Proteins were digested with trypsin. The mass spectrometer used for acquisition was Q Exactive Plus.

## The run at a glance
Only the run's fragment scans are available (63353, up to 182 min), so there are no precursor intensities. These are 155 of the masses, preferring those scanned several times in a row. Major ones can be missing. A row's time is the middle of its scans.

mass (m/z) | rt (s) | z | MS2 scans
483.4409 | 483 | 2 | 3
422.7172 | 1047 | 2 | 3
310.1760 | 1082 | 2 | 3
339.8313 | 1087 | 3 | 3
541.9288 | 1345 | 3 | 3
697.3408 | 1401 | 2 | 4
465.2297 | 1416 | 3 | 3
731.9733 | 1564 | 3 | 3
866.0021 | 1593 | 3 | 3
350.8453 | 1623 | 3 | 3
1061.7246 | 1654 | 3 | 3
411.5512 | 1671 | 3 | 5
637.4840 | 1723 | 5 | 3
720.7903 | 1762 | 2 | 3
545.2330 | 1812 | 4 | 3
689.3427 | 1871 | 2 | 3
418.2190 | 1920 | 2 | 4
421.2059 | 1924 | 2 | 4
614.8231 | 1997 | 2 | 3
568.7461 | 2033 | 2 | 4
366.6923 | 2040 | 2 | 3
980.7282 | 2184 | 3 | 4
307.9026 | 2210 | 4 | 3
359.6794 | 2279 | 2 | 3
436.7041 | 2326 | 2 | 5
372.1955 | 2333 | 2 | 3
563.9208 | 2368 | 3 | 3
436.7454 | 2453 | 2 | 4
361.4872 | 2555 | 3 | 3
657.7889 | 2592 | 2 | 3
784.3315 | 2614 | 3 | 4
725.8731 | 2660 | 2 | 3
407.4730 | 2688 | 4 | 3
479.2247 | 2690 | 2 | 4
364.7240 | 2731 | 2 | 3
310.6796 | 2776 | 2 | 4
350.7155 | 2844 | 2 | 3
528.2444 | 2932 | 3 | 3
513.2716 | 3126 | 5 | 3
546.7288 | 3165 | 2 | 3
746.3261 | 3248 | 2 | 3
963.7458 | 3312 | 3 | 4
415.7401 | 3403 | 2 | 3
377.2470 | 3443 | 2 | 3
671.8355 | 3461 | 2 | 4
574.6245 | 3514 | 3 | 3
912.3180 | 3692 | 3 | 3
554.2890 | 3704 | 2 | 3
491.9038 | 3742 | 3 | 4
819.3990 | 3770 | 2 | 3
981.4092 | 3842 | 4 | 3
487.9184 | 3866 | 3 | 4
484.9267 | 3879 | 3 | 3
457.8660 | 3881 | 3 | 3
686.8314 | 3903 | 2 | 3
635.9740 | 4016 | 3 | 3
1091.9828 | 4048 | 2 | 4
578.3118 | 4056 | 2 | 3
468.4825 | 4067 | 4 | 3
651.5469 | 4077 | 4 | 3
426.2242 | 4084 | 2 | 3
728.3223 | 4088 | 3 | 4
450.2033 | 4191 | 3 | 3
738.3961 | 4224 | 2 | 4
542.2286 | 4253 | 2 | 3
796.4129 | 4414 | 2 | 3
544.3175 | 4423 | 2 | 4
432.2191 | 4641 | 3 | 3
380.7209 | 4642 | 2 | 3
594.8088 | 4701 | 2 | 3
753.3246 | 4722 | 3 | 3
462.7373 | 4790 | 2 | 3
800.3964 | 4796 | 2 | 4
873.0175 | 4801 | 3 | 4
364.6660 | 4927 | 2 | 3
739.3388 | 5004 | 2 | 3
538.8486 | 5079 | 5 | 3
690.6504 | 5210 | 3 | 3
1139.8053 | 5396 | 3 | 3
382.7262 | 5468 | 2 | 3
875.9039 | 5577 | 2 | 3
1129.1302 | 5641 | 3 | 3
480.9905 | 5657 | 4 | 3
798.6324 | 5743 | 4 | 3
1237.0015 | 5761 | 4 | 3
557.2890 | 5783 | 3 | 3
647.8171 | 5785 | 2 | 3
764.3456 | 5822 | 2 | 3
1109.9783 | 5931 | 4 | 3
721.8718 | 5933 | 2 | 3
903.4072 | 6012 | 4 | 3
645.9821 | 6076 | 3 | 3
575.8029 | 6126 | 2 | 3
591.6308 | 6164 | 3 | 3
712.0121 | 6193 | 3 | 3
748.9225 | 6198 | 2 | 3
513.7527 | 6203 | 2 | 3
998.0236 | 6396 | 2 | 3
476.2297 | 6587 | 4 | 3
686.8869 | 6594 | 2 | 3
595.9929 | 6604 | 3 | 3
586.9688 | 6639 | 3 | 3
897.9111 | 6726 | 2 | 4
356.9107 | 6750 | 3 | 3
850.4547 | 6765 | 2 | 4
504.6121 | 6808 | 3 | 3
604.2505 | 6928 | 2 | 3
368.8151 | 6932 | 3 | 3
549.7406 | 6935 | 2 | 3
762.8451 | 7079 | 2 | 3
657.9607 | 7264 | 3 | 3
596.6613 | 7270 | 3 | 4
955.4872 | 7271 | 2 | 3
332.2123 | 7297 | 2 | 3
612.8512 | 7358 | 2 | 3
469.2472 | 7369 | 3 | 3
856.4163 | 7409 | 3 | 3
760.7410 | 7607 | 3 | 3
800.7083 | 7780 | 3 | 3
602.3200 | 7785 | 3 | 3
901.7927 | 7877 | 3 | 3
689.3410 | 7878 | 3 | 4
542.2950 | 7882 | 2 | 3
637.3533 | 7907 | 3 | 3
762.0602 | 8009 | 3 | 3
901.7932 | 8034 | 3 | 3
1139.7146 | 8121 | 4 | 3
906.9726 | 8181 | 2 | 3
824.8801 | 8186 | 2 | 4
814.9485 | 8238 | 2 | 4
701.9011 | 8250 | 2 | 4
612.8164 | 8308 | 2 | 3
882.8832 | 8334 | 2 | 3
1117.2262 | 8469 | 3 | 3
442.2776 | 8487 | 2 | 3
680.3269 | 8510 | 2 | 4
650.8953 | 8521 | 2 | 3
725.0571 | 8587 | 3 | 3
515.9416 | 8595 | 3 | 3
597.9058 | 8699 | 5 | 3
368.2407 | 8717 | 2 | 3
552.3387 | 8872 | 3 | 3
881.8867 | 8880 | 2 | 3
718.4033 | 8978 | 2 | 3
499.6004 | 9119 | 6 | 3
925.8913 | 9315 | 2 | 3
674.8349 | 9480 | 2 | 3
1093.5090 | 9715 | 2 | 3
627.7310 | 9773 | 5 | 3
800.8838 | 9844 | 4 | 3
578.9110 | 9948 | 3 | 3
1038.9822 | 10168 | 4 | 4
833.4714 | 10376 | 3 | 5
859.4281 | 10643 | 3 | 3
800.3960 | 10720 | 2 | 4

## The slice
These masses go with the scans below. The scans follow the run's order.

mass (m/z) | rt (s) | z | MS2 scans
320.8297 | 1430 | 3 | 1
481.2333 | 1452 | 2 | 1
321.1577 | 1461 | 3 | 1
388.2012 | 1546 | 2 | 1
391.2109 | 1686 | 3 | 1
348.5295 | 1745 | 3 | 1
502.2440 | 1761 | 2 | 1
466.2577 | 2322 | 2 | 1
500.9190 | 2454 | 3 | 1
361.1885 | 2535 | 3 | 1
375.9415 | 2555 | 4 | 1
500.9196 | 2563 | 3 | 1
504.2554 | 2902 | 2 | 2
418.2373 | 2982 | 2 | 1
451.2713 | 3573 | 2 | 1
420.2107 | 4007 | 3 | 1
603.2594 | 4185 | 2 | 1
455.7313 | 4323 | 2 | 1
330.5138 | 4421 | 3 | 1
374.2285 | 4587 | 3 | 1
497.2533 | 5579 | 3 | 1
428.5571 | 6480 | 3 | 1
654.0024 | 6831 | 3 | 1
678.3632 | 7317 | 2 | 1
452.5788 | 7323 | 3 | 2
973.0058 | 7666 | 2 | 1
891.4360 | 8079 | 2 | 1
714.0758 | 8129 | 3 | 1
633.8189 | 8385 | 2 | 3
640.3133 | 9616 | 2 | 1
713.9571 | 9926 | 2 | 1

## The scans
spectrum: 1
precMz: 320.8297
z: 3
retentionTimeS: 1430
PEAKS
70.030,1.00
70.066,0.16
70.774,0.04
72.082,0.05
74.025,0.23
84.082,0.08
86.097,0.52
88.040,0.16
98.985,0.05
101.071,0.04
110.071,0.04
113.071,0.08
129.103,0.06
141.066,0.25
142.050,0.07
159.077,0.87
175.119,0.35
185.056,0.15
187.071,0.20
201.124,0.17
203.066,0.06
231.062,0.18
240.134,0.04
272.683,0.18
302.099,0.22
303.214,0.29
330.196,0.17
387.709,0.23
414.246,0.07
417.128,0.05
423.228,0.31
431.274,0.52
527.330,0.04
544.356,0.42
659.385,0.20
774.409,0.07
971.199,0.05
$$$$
Proposed sequence: DADDLQKR
Confidence: 99%
Peak identities:
84.082 immonium K-NH3
86.097 immonium L/I
88.040 a1
101.071 immonium Q
159.077 a2
175.119 y1
187.071 b2
203.066 DD-CO internal
231.062 DD internal
272.683 y4++
302.099 b3
303.214 y2
330.196 y5++
387.709 y6++
414.246 y3-NH3
417.128 b4
423.228 y7++
431.274 y3
527.330 y4-NH3
544.356 y4
659.385 y5
774.409 y6

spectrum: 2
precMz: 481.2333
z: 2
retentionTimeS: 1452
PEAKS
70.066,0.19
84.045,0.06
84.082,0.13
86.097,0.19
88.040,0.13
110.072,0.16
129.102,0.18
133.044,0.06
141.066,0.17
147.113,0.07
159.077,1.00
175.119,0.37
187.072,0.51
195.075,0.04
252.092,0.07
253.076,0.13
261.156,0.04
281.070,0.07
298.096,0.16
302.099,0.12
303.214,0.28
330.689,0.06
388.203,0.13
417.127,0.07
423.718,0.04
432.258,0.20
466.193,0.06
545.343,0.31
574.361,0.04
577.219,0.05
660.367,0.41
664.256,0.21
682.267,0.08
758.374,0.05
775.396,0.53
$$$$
Relative to scan 1, this peptide measures about 0.98 Da heavier. Shared peaks include scan 1's b2, b3, b4, y1 and y2. Shifted by that mass, divided by the ion's charge: scan 1's y3 to 432.258, y4 to 545.343, y5 to 660.367, y5++ to 330.689, y6 to 775.396.
Proposed sequence: DADDLQ(deam)KR
Confidence: 99%
Peak identities:
84.082 immonium K-NH3
86.097 immonium L/I
88.040 a1
159.077 a2
175.119 y1
187.072 b2
302.099 b3
303.214 y2
330.689 y5++
388.203 y6++
417.127 b4
423.718 y7++
432.258 y3
545.343 y4
660.367 y5
758.374 y6-NH3
775.396 y6

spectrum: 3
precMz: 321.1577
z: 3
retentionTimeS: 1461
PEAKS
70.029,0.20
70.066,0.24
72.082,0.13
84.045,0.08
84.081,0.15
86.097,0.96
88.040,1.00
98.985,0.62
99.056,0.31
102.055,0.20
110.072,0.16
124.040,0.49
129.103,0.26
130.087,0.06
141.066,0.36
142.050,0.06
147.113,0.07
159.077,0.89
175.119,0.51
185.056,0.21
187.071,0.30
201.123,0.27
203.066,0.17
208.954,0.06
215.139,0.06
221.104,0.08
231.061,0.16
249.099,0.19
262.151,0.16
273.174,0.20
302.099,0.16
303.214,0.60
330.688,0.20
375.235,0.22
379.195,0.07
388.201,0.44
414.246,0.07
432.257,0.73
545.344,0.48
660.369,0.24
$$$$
The same neutral mass as scan 2, in a different charge state and at about the same time. The peaks in common include scan 2's b3, y1, y2, y3, y4, y5, y5++ and y6++.
Proposed sequence: DADDLQ(deam)KR
Confidence: 99%
Peak identities:
84.081 immonium K-NH3
86.097 immonium L/I
88.040 a1
159.077 a2
175.119 y1
187.071 b2
203.066 DD-CO internal
231.061 DD internal
273.174 y4++
302.099 b3
303.214 y2
330.688 y5++
379.195 y6-H2O++
388.201 y6++
414.246 y3-H2O
432.257 y3
545.344 y4
660.369 y5

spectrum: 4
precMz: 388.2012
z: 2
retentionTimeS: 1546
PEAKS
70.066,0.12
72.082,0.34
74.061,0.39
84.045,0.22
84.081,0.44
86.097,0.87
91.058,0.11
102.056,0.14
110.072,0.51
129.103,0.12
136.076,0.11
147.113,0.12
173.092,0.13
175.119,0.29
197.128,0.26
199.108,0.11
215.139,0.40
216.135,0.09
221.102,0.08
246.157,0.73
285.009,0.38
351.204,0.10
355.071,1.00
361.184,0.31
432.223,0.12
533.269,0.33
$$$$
Proposed sequence: ELTADAR
Confidence: 95%
Peak identities:
74.061 immonium T
84.045 immonium E-H2O
86.097 immonium L/I
102.056 a1
173.092 TA internal
175.119 y1
215.139 a2
246.157 y2
361.184 y3
432.223 y4
533.269 y5

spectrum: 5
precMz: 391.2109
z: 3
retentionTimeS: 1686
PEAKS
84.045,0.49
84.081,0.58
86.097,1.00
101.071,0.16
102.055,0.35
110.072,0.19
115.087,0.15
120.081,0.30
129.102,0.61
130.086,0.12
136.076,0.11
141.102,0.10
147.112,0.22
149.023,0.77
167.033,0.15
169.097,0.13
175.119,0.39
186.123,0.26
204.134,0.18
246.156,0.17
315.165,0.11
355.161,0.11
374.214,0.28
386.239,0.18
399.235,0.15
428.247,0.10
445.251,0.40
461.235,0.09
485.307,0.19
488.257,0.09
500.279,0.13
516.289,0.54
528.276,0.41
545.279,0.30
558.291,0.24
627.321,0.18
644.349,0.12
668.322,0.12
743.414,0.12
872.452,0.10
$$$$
Proposed sequence: RLEEVGNQAR
Confidence: 99%
Peak identities:
84.045 immonium E-H2O
86.097 immonium L/I
101.071 immonium Q
102.055 immonium E
175.119 y1
246.156 y2
374.214 y3
399.235 b3
488.257 y4
500.279 a4
528.276 b4
545.279 y5
627.321 y6-NH3
644.349 y6

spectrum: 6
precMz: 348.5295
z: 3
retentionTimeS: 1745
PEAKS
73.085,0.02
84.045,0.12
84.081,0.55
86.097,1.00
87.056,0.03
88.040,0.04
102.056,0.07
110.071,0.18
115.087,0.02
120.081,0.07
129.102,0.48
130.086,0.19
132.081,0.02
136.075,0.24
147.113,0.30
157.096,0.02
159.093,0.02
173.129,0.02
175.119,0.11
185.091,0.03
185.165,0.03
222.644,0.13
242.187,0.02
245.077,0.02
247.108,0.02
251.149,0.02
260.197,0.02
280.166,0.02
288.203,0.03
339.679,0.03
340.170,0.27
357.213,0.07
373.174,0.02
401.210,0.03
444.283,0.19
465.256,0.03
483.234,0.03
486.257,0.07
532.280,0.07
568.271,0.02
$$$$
Proposed sequence: LKDENPSIK
Confidence: 90%
Peak identities:
84.045 immonium E-H2O
84.081 immonium K-NH3
86.097 immonium L/I
87.056 immonium N
88.040 immonium D
102.056 immonium E
129.102 y1-H2O
130.086 y1-NH3
147.113 y1
157.096 PS-CO internal
185.091 PS internal
222.644 y4++
242.187 b2
245.077 DE internal
260.197 y2
357.213 b3
373.174 KDE internal
444.283 y4
486.257 b4

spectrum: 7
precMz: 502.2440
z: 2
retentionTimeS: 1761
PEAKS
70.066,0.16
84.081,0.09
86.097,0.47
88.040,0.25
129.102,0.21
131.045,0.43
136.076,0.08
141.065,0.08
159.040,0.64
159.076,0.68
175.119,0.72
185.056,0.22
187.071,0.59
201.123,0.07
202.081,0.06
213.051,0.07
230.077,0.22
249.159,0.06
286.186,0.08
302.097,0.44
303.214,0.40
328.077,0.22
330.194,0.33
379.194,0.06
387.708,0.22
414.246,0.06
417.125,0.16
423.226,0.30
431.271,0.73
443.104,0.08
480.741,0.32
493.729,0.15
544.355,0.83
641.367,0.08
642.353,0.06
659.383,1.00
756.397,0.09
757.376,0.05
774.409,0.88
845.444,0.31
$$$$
Compared with scan 1, this peptide measures about 43.01 Da heavier. Shared peaks include scan 1's y2, y3, y4, y5, y5++, y6, y6++ and y7++. Moved by the same mass: scan 1's b2 to 230.077.
Proposed sequence: (carb)-DADDLQKR
Confidence: 90%
Peak identities:
84.081 immonium K-NH3
86.097 immonium L/I
88.040 immonium D
131.045 a1
159.040 b1
159.076 AD-CO internal
175.119 y1
187.071 AD internal
202.081 a2
230.077 b2
286.186 y2-NH3
302.097 ADD internal
303.214 y2
330.194 y5++
379.194 y6-NH3++
387.708 y6++
414.246 y3-NH3
423.226 y7++
431.271 y3
493.729 p-NH3++
544.355 y4
641.367 y5-H2O
642.353 y5-NH3
659.383 y5
756.397 y6-H2O
757.376 y6-NH3
774.409 y6
845.444 y7

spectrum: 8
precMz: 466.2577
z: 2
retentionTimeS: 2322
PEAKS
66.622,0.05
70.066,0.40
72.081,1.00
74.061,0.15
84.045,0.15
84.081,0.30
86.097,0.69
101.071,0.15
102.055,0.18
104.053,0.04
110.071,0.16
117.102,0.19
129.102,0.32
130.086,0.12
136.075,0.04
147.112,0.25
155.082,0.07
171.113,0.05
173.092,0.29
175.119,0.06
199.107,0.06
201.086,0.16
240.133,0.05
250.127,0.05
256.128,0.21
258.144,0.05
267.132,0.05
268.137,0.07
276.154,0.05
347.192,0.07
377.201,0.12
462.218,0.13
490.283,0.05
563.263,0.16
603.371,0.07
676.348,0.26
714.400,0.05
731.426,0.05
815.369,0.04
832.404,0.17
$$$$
Proposed sequence: AEQIITEK
Confidence: 99%
Peak identities:
74.061 immonium T
84.045 immonium E-H2O
84.081 immonium K-NH3
86.097 immonium L/I
101.071 immonium Q
102.055 immonium E
129.102 y1-H2O
130.086 y1-NH3
147.112 y1
173.092 a2
201.086 b2
258.144 y2-H2O
276.154 y2
377.201 y3
490.283 y4
603.371 y5
714.400 y6-NH3
731.426 y6

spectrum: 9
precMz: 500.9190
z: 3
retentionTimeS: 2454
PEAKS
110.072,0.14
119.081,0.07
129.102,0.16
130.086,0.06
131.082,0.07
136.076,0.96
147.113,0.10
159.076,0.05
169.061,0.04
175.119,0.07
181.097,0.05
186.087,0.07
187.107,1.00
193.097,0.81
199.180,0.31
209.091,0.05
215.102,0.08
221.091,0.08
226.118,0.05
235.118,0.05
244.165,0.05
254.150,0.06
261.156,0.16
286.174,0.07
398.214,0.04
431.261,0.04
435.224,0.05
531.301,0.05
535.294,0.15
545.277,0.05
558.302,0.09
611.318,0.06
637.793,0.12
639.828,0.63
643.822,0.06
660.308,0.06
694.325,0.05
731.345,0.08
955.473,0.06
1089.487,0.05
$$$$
Proposed sequence: LIGQN(deam)DKADFHGGK
Confidence: 85%
Could also be: LIGQ(deam)NDKADFHGGK (10%)
Positional isomers that this scan does not fully resolve.
Peak identities (first sequence):
110.072 immonium H
129.102 y1-H2O
130.086 y1-NH3
131.082 y3++
147.113 y1
187.107 y2-NH3
199.180 a2
261.156 y3
398.214 y4
545.277 y5
637.793 y12++
660.308 y6
694.325 y13++
731.345 y7
1089.487 y10

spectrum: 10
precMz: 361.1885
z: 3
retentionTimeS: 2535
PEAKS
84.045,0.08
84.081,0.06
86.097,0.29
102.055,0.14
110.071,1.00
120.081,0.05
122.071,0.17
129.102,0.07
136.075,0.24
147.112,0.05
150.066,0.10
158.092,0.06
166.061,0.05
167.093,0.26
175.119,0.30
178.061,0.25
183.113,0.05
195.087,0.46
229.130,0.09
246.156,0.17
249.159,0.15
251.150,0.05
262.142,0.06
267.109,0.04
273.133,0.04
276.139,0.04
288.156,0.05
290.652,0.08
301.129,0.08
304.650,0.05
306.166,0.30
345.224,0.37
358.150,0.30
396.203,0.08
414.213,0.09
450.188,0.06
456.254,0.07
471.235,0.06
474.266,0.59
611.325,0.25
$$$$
Proposed sequence: GHYLHEVAR
Confidence: 99%
Peak identities:
84.045 immonium E-H2O
86.097 immonium L/I
102.055 immonium E
110.071 immonium H
136.075 immonium Y
158.092 y1-NH3
167.093 a2
175.119 y1
195.087 b2
229.130 y2-NH3
246.156 y2
251.150 LH internal
267.109 HE internal
273.133 HY-CO internal
301.129 HY internal
304.650 b5++
306.166 y5++
345.224 y3
358.150 b3
414.213 HYL internal
456.254 y4-H2O
471.235 b4
474.266 y4
611.325 y5

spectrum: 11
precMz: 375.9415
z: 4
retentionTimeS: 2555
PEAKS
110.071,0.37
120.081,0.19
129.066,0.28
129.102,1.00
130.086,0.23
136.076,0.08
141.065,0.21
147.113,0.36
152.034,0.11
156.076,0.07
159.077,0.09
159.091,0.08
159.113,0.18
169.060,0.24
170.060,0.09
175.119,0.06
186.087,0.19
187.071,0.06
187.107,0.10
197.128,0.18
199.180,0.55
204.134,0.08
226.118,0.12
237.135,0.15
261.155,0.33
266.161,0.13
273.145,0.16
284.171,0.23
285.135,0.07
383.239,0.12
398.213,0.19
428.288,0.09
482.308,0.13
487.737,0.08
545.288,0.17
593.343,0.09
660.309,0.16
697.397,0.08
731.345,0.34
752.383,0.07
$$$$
The same neutral mass as scan 9, in a different charge state, but 2 min later. Recurring here: scan 9's y1, y3, y4, y6 and y7.
Proposed sequence: LIGQN(deam)DKADFHGGK
Confidence: 65%
Could also be: LIGQ(deam)NDKADFHGGK (30%)
Positional isomers that this scan does not fully resolve.
Peak identities (first sequence):
110.071 immonium H
120.081 immonium F
129.102 y1-H2O
130.086 y1-NH3
147.113 y1
159.077 AD-CO internal
186.087 GQ internal
187.071 AD internal
187.107 y2-NH3
199.180 a2
204.134 y2
261.155 y3
273.145 y5++
285.135 FH internal
398.213 y4
487.737 y9++
660.309 y6
731.345 y7

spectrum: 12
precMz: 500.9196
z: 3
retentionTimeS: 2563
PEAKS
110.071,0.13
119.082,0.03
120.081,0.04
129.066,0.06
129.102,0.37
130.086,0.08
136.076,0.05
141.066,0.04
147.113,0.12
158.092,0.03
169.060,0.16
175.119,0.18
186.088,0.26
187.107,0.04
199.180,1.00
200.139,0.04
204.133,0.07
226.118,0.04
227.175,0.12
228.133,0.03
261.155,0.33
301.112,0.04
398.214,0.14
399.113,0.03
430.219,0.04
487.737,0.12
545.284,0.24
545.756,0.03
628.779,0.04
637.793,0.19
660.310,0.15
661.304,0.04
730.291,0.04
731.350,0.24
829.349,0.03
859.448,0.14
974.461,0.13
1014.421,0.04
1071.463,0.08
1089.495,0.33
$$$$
The same precursor as scan 9, but 2 min later. The peaks in common include scan 9's y1, y3, y4, y5, y6, y7, y10 and y12++.
Proposed sequence: LIGQN(deam)DKADFHGGK
Confidence: 95%
Peak identities:
110.071 immonium H
120.081 immonium F
129.102 y1-H2O
130.086 y1-NH3
147.113 y1
158.092 GQ-CO internal
186.088 GQ internal
187.107 y2-NH3
199.180 a2
200.139 KA internal
204.133 y2
227.175 b2
261.155 y3
301.112 GQN(deam) internal
398.214 y4
430.219 y8++
487.737 y9++
545.284 y5
628.779 y12-H2O++
637.793 y12++
660.310 y6
731.350 y7
859.448 y8
974.461 y9
1089.495 y10

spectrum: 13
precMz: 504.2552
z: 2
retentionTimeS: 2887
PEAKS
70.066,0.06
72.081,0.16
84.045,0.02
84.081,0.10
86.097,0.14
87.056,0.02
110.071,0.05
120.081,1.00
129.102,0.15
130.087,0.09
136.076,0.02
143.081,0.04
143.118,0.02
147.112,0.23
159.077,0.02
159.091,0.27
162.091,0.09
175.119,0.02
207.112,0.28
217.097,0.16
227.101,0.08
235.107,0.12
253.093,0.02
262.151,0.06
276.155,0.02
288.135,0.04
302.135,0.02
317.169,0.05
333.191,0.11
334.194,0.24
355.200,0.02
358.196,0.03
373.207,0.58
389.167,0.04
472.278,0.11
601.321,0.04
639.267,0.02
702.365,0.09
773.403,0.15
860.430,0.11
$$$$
Proposed sequence: FSATEVPEK
Confidence: 99%
Peak identities:
70.066 immonium P
72.081 immonium V
84.045 immonium E-H2O
84.081 immonium K-NH3
120.081 immonium F
129.102 y1-H2O
130.087 y1-NH3
147.112 y1
159.077 SA internal
207.112 a2
217.097 b2-H2O
227.101 PE internal
235.107 b2
276.155 y2
288.135 b3-H2O
302.135 ATE internal
355.200 y3-H2O
373.207 y3
389.167 SATE internal
472.278 y4
601.321 y5
702.365 y6
773.403 y7
860.430 y8

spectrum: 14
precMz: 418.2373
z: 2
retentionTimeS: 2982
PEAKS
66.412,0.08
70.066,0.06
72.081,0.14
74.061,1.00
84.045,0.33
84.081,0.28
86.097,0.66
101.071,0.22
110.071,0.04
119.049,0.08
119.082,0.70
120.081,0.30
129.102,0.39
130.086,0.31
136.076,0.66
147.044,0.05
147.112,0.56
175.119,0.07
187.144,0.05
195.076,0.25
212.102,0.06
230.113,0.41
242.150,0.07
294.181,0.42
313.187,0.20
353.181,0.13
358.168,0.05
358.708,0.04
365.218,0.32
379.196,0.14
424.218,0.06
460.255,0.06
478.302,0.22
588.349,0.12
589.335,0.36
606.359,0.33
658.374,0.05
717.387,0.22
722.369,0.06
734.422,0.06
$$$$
Proposed sequence: TQQLAFK
Confidence: 99%
Peak identities:
74.061 a1
84.045 immonium Q-NH3
84.081 immonium K-NH3
86.097 immonium L/I
101.071 immonium Q
120.081 immonium F
129.102 y1-H2O
130.086 y1-NH3
147.112 y1
212.102 b2-H2O
230.113 b2
242.150 QL internal
294.181 y2
313.187 QLA internal
358.168 b3
365.218 y3
460.255 QLAF internal
478.302 y4
589.335 y5-NH3
606.359 y5
717.387 y6-NH3
734.422 y6

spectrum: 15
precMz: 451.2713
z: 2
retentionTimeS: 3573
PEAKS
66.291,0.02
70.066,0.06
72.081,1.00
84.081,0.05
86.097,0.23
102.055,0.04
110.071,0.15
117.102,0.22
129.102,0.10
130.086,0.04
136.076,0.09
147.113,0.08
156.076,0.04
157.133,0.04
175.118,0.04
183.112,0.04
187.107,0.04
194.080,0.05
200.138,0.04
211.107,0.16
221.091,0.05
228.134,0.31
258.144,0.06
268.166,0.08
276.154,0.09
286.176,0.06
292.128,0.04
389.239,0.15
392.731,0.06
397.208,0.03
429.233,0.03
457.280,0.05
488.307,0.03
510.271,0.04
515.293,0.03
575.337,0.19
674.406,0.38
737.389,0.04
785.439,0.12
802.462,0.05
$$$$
Proposed sequence: VQVSVLEK
Confidence: 99%
Peak identities:
72.081 immonium V
84.081 immonium K-NH3
86.097 immonium L/I
102.055 immonium E
129.102 y1-H2O
130.086 y1-NH3
147.113 y1
187.107 VS internal
200.138 a2
211.107 b2-NH3
228.134 b2
258.144 y2-H2O
268.166 VSV-H2O internal
276.154 y2
286.176 VSV internal
389.239 y3
392.731 y7-H2O++
397.208 b4-NH3
429.233 SVLE internal
488.307 y4
575.337 y5
674.406 y6
785.439 y7-NH3
802.462 y7

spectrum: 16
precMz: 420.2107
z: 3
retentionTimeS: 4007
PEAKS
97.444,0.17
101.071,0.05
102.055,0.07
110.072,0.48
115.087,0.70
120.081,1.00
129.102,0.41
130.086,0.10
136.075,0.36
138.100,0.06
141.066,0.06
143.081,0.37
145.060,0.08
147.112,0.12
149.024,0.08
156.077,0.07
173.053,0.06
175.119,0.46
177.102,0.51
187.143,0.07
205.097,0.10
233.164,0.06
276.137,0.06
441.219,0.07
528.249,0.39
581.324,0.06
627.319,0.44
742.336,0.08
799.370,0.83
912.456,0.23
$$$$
Proposed sequence: AAGFLGDVSHER
Confidence: 99%
Peak identities:
102.055 immonium E
110.072 immonium H
115.087 a2
120.081 immonium F
143.081 b2
145.060 GD-CO internal
173.053 GD internal
175.119 y1
177.102 GF-CO internal
205.097 GF internal
441.219 y3
528.249 y4
627.319 y5
742.336 y6
799.370 y7
912.456 y8

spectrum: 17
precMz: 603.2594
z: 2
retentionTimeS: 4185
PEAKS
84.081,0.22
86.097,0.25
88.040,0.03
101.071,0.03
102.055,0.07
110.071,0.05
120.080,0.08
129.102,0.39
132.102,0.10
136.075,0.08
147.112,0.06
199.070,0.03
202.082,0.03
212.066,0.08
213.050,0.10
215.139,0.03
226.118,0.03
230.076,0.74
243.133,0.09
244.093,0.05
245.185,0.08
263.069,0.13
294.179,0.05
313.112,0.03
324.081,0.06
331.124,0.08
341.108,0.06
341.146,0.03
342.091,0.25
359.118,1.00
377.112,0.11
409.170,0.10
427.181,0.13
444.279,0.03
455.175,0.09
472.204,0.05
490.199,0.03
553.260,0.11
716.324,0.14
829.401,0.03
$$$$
Proposed sequence: M(ox)DNIYSGDKF
Confidence: 80%
Peak identities:
84.081 immonium K-NH3
86.097 immonium L/I
88.040 immonium D
120.080 immonium F
136.075 immonium Y
199.070 b2-CH4SO
263.069 b2
294.179 y2
313.112 b3-CH4SO
377.112 b3
490.199 b4
553.260 y5
716.324 y6
829.401 y7

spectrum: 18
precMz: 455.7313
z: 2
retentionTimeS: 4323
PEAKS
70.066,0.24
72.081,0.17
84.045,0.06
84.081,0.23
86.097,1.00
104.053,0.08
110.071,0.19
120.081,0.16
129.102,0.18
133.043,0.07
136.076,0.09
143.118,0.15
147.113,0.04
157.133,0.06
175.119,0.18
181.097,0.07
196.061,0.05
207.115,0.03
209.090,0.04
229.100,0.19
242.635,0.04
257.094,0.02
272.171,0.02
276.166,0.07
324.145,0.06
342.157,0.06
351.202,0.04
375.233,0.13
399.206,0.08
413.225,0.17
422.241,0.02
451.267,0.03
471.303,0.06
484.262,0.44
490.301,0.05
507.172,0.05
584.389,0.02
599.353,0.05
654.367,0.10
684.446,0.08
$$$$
Proposed sequence: C(pyrocam)LGIAHTR
Confidence: 75%
Peak identities:
86.097 immonium L/I
110.071 immonium H
175.119 y1
229.100 a2
242.635 y4++
257.094 b2
276.166 y2
413.225 y3
484.262 y4
654.367 y6

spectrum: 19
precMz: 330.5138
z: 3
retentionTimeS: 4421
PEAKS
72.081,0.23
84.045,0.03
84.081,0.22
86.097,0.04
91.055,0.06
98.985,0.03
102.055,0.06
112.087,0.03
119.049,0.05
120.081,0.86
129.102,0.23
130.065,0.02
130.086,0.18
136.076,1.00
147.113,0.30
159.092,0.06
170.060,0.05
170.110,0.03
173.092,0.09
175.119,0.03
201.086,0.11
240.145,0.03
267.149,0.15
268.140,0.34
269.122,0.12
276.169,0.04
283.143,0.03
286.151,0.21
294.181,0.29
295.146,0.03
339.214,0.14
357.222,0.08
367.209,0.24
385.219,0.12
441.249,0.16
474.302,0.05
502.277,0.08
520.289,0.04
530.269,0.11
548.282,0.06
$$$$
Proposed sequence: ERVYFFK picked at isotope +1
Confidence: 90%
Peak identities:
72.081 immonium V
84.045 immonium E-H2O
84.081 immonium K-NH3
102.055 a1
112.087 immonium R-NH3
120.081 immonium F
129.102 y1-H2O
130.086 y1-NH3
136.076 immonium Y
147.113 y1
267.149 FF-CO internal
268.140 b2-H2O
269.122 b2-NH3
276.169 y2-H2O
286.151 b2
294.181 y2
295.146 FF internal
357.222 a3
367.209 b3-H2O
385.219 b3
441.249 y3
520.289 a4
530.269 b4-H2O
548.282 b4

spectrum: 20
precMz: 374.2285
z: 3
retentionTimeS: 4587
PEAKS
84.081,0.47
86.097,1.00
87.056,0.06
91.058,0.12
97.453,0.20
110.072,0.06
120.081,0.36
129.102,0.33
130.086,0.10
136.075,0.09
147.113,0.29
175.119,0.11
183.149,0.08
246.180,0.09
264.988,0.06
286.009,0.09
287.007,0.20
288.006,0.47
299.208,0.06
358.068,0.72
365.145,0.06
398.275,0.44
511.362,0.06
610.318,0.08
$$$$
Proposed sequence: KGLVLSNYVK
Confidence: 99%
Peak identities:
84.081 immonium K-NH3
86.097 immonium L/I
87.056 immonium N
129.102 y1-H2O
130.086 y1-NH3
136.075 immonium Y
147.113 y1
246.180 y2
299.208 b3
365.145 SNY internal
398.275 b4
511.362 b5
610.318 y5

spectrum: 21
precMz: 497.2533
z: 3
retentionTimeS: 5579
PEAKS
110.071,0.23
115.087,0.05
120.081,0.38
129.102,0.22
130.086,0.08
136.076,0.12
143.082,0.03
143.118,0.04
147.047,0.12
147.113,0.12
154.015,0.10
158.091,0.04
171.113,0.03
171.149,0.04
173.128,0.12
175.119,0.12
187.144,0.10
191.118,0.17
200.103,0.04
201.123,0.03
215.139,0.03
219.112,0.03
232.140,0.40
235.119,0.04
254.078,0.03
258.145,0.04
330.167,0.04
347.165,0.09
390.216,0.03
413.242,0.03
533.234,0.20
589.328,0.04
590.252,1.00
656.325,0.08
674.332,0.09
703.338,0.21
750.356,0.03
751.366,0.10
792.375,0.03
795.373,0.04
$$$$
Proposed sequence: ITDVTSGLLGGEDGR
Confidence: 99%
Peak identities:
143.118 GL-CO internal
158.091 y1-NH3
171.113 GL internal
173.128 VT-CO internal
175.119 y1
187.144 a2
201.123 VT internal
215.139 b2
232.140 y2
258.145 SGL internal
330.167 b3
347.165 y3
533.234 y5
590.252 y6
656.325 b7-H2O
674.332 b7
703.338 y7

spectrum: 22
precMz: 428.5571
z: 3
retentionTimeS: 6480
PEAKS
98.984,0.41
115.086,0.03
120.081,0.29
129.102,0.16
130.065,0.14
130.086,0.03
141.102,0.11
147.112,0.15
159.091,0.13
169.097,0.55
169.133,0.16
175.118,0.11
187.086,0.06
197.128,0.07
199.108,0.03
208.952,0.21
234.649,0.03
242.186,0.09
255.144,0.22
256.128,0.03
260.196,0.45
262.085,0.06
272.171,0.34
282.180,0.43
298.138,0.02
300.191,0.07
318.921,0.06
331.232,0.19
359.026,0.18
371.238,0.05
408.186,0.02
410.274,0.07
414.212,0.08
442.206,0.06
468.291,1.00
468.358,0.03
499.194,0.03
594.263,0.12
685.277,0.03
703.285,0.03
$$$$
Proposed sequence: C(cam)TPTGWIPVPR
Confidence: 99%
Peak identities:
159.091 immonium W
175.118 y1
234.649 y4++
255.144 y2-NH3
256.128 PTG internal
262.085 b2
272.171 y2
371.238 y3
442.206 PTGW internal
468.291 y4
499.194 b5-H2O
685.277 b6-H2O
703.285 b6

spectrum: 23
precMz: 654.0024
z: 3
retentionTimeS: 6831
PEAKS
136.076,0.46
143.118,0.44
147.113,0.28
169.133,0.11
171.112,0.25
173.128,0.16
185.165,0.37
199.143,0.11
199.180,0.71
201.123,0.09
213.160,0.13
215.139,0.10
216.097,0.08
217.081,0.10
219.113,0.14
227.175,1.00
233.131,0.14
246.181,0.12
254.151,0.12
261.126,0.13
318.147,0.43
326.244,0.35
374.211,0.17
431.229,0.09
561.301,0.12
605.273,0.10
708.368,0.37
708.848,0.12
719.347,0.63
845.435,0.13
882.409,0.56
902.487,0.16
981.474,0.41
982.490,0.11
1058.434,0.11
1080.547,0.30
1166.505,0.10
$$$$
Proposed sequence: GLM(ox)LLLNDTQHFSNNVK
Confidence: 99%
Peak identities:
143.118 a2
147.113 y1
171.112 b2
246.181 y2
254.151 b3-CH4SO
318.147 b3
374.211 LM(ox)L internal
431.229 b4
561.301 y5
708.368 y6
708.848 y12++
845.435 y7

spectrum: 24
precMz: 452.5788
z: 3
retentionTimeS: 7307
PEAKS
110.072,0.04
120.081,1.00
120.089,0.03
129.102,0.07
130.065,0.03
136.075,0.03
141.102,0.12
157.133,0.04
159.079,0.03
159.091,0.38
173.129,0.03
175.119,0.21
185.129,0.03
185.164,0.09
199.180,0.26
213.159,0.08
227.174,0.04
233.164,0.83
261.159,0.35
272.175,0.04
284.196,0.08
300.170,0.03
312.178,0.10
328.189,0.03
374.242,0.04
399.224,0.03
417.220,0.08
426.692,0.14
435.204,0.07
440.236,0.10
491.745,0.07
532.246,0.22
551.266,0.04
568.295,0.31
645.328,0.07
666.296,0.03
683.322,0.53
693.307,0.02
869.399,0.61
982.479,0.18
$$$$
Proposed sequence: LFLLWDQQHR
Confidence: 99%
Peak identities:
110.072 immonium H
120.081 immonium F
159.091 immonium W
175.119 y1
199.180 LL-CO internal
227.174 LL internal
233.164 a2
261.159 b2
272.175 LW-CO internal
300.170 LW internal
312.178 y2
374.242 b3
426.692 y6-NH3++
435.204 y6++
440.236 y3
491.745 y7++
551.266 y4-NH3
568.295 y4
666.296 y5-NH3
683.322 y5
869.399 y6
982.479 y7

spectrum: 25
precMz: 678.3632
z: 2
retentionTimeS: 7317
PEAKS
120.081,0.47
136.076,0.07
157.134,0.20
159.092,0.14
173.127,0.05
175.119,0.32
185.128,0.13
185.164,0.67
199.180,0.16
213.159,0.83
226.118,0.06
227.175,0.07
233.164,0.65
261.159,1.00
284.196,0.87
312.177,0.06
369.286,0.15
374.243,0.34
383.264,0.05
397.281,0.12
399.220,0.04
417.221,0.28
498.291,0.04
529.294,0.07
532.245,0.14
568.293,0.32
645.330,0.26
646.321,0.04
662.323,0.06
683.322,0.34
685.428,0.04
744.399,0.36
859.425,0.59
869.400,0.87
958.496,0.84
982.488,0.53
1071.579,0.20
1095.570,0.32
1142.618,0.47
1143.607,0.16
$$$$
Same neutral mass as scan 24, at another charge and at about the same time. Recurring here: that scan's b2, b3, y1, y2, y4, y5, y6 and y7.
Proposed sequence: LFLLWDQQHR
Confidence: 99%
Peak identities:
120.081 immonium F
159.092 immonium W
175.119 y1
199.180 LL-CO internal
227.175 LL internal
233.164 a2
261.159 b2
312.177 y2
374.243 b3
568.293 y4
683.322 y5
869.400 y6
982.488 y7
1095.570 y8

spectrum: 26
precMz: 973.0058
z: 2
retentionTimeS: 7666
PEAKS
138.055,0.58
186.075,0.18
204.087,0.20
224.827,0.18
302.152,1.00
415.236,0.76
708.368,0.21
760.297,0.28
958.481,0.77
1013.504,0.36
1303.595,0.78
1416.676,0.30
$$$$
Proposed sequence: GLMLLLNDTQHFSNNVK picked at isotope +1
Confidence: 90%
Peak identities:
302.152 b3
415.236 b4
708.368 y6
1303.595 y11
1416.676 y12

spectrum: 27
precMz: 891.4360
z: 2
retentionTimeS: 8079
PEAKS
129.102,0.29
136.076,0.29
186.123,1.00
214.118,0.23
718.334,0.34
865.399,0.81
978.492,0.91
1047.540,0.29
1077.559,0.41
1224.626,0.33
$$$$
Proposed sequence: NVDGTAFVIFGVQDGDK
Confidence: 90%
Peak identities:
129.102 y1-H2O
186.123 a2
214.118 b2
718.334 y7
865.399 y8
978.492 y9
1077.559 y10
1224.626 y11

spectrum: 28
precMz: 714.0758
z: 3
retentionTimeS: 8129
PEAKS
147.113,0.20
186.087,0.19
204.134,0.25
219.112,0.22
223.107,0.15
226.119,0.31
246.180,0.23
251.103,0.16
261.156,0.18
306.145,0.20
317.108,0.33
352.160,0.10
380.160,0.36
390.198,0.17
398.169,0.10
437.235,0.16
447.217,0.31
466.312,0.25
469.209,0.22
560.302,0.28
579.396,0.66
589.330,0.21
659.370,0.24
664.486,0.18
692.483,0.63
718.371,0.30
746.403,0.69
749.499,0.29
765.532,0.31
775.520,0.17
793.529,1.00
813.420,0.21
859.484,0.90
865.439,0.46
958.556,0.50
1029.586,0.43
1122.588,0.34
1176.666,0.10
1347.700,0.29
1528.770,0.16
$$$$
Proposed sequence: RLPVLITPQGSLFESNAIGK
Confidence: 99%
Peak identities:
147.113 y1
204.134 y2
466.312 b4
579.396 b5
589.330 y6
664.486 a6
692.483 b6
718.371 y7
765.532 a7
775.520 b7-H2O
793.529 b7
865.439 y8
1347.700 y13

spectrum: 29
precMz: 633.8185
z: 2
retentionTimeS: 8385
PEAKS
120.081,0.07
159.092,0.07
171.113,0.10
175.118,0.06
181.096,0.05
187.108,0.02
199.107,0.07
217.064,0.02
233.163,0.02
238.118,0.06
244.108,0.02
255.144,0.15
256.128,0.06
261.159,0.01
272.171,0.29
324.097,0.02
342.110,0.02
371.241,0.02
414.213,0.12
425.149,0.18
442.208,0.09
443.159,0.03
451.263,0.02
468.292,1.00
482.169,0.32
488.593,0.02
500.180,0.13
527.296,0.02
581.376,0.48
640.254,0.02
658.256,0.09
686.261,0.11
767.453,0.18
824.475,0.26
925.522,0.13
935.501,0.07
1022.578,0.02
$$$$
Compared with scan 22, this peptide measures about 17.03 Da lighter. The peaks in common include scan 22's y1, y2, y3 and y4. Shifted by that mass: that scan's b6 to 686.261.
Proposed sequence: C(pyrocam)TPTGWIPVPR
Confidence: 75%
Peak identities:
159.092 immonium W
171.113 TP-CO internal
175.118 y1
181.096 TP-H2O internal
199.107 TP internal
217.064 a2
238.118 PTG-H2O internal
244.108 GW internal
255.144 y2-NH3
256.128 PTG internal
272.171 y2
324.097 b3-H2O
342.110 b3
371.241 y3
425.149 b4-H2O
442.208 PTGW internal
443.159 b4
451.263 y4-NH3
468.292 y4
482.169 b5-H2O
500.180 b5
581.376 y5
686.261 b6
767.453 y6
824.475 y7
925.522 y8
1022.578 y9

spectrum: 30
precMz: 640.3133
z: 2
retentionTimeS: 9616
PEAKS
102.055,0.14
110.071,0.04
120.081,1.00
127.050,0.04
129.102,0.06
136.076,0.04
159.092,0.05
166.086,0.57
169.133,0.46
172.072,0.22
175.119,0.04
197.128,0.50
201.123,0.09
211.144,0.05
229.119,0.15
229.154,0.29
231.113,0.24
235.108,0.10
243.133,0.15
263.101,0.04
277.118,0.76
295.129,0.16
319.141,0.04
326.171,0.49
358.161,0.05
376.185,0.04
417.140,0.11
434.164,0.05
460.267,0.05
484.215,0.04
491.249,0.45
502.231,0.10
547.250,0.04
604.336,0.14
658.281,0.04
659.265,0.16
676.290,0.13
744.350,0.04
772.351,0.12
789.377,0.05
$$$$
Proposed sequence: GNFDLEIPVEF
Confidence: 99%
Peak identities:
102.055 immonium E
120.081 immonium F
166.086 y1
169.133 PV-CO internal
172.072 b2
197.128 PV internal
201.123 DL-CO internal
211.144 IP internal
229.119 DL internal
235.108 FD-CO internal
243.133 LE internal
263.101 FD internal
277.118 y2-H2O
295.129 y2
319.141 b3
326.171 PVE internal
358.161 DLE internal
376.185 y3-H2O
417.140 b4-NH3
434.164 b4
491.249 y4
547.250 b5
604.336 y5
658.281 b6-H2O
659.265 b6-NH3
676.290 b6
772.351 b7-NH3
789.377 b7

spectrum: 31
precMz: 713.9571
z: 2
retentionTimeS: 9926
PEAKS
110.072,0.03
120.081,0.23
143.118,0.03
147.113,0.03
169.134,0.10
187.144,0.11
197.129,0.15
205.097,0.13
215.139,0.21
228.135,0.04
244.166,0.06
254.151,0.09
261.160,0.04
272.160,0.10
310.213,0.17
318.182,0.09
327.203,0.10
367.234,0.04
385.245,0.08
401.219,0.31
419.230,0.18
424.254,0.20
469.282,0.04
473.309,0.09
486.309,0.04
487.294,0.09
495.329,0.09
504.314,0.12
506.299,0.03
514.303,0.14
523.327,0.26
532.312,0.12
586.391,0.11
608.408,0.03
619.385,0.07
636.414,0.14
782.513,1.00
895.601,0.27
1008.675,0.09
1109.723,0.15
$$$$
Proposed sequence: FGITLIPVLNVLK
Confidence: 99%
Peak identities:
120.081 immonium F
147.113 y1
169.134 PV-CO internal
187.144 IT-CO internal
197.129 PV internal
205.097 b2
215.139 IT internal
228.135 LN internal
254.151 GIT-H2O internal
272.160 GIT internal
310.213 IPV internal
318.182 b3
327.203 VLN internal
385.245 GITL internal
401.219 b4-H2O
419.230 b4
424.254 PVLN internal
473.309 y4
514.303 b5-H2O
523.327 PVLNV internal
532.312 b5
586.391 y5
782.513 y7
895.601 y8
1008.675 y9
1109.723 y10

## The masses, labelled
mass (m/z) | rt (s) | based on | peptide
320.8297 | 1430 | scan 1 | DADDLQKR
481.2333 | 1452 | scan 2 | DADDLQ(deam)KR
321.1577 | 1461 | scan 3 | DADDLQ(deam)KR
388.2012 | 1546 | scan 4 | ELTADAR
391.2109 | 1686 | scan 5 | RLEEVGNQAR
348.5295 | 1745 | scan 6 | LKDENPSIK
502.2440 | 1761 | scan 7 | (carb)-DADDLQKR
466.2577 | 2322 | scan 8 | AEQIITEK
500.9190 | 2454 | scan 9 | LIGQN(deam)DKADFHGGK (site uncertain)
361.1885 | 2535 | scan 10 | GHYLHEVAR
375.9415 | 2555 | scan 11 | LIGQN(deam)DKADFHGGK (site uncertain)
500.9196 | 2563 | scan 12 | LIGQN(deam)DKADFHGGK
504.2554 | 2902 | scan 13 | FSATEVPEK
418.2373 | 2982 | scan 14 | TQQLAFK
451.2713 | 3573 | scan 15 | VQVSVLEK
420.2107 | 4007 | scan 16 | AAGFLGDVSHER
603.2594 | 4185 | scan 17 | M(ox)DNIYSGDKF (uncertain)
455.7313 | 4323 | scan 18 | C(pyrocam)LGIAHTR (uncertain)
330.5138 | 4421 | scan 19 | ERVYFFK picked at isotope +1
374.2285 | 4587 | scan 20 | KGLVLSNYVK
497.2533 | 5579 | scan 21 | ITDVTSGLLGGEDGR
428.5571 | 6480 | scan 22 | C(cam)TPTGWIPVPR
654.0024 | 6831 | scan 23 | GLM(ox)LLLNDTQHFSNNVK
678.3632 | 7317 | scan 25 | LFLLWDQQHR
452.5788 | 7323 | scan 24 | LFLLWDQQHR
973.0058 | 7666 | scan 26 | GLMLLLNDTQHFSNNVK picked at isotope +1
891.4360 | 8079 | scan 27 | NVDGTAFVIFGVQDGDK
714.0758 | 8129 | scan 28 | RLPVLITPQGSLFESNAIGK
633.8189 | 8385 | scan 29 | C(pyrocam)TPTGWIPVPR (uncertain)
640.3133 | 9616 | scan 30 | GNFDLEIPVEF
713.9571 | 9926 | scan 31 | FGITLIPVLNVLK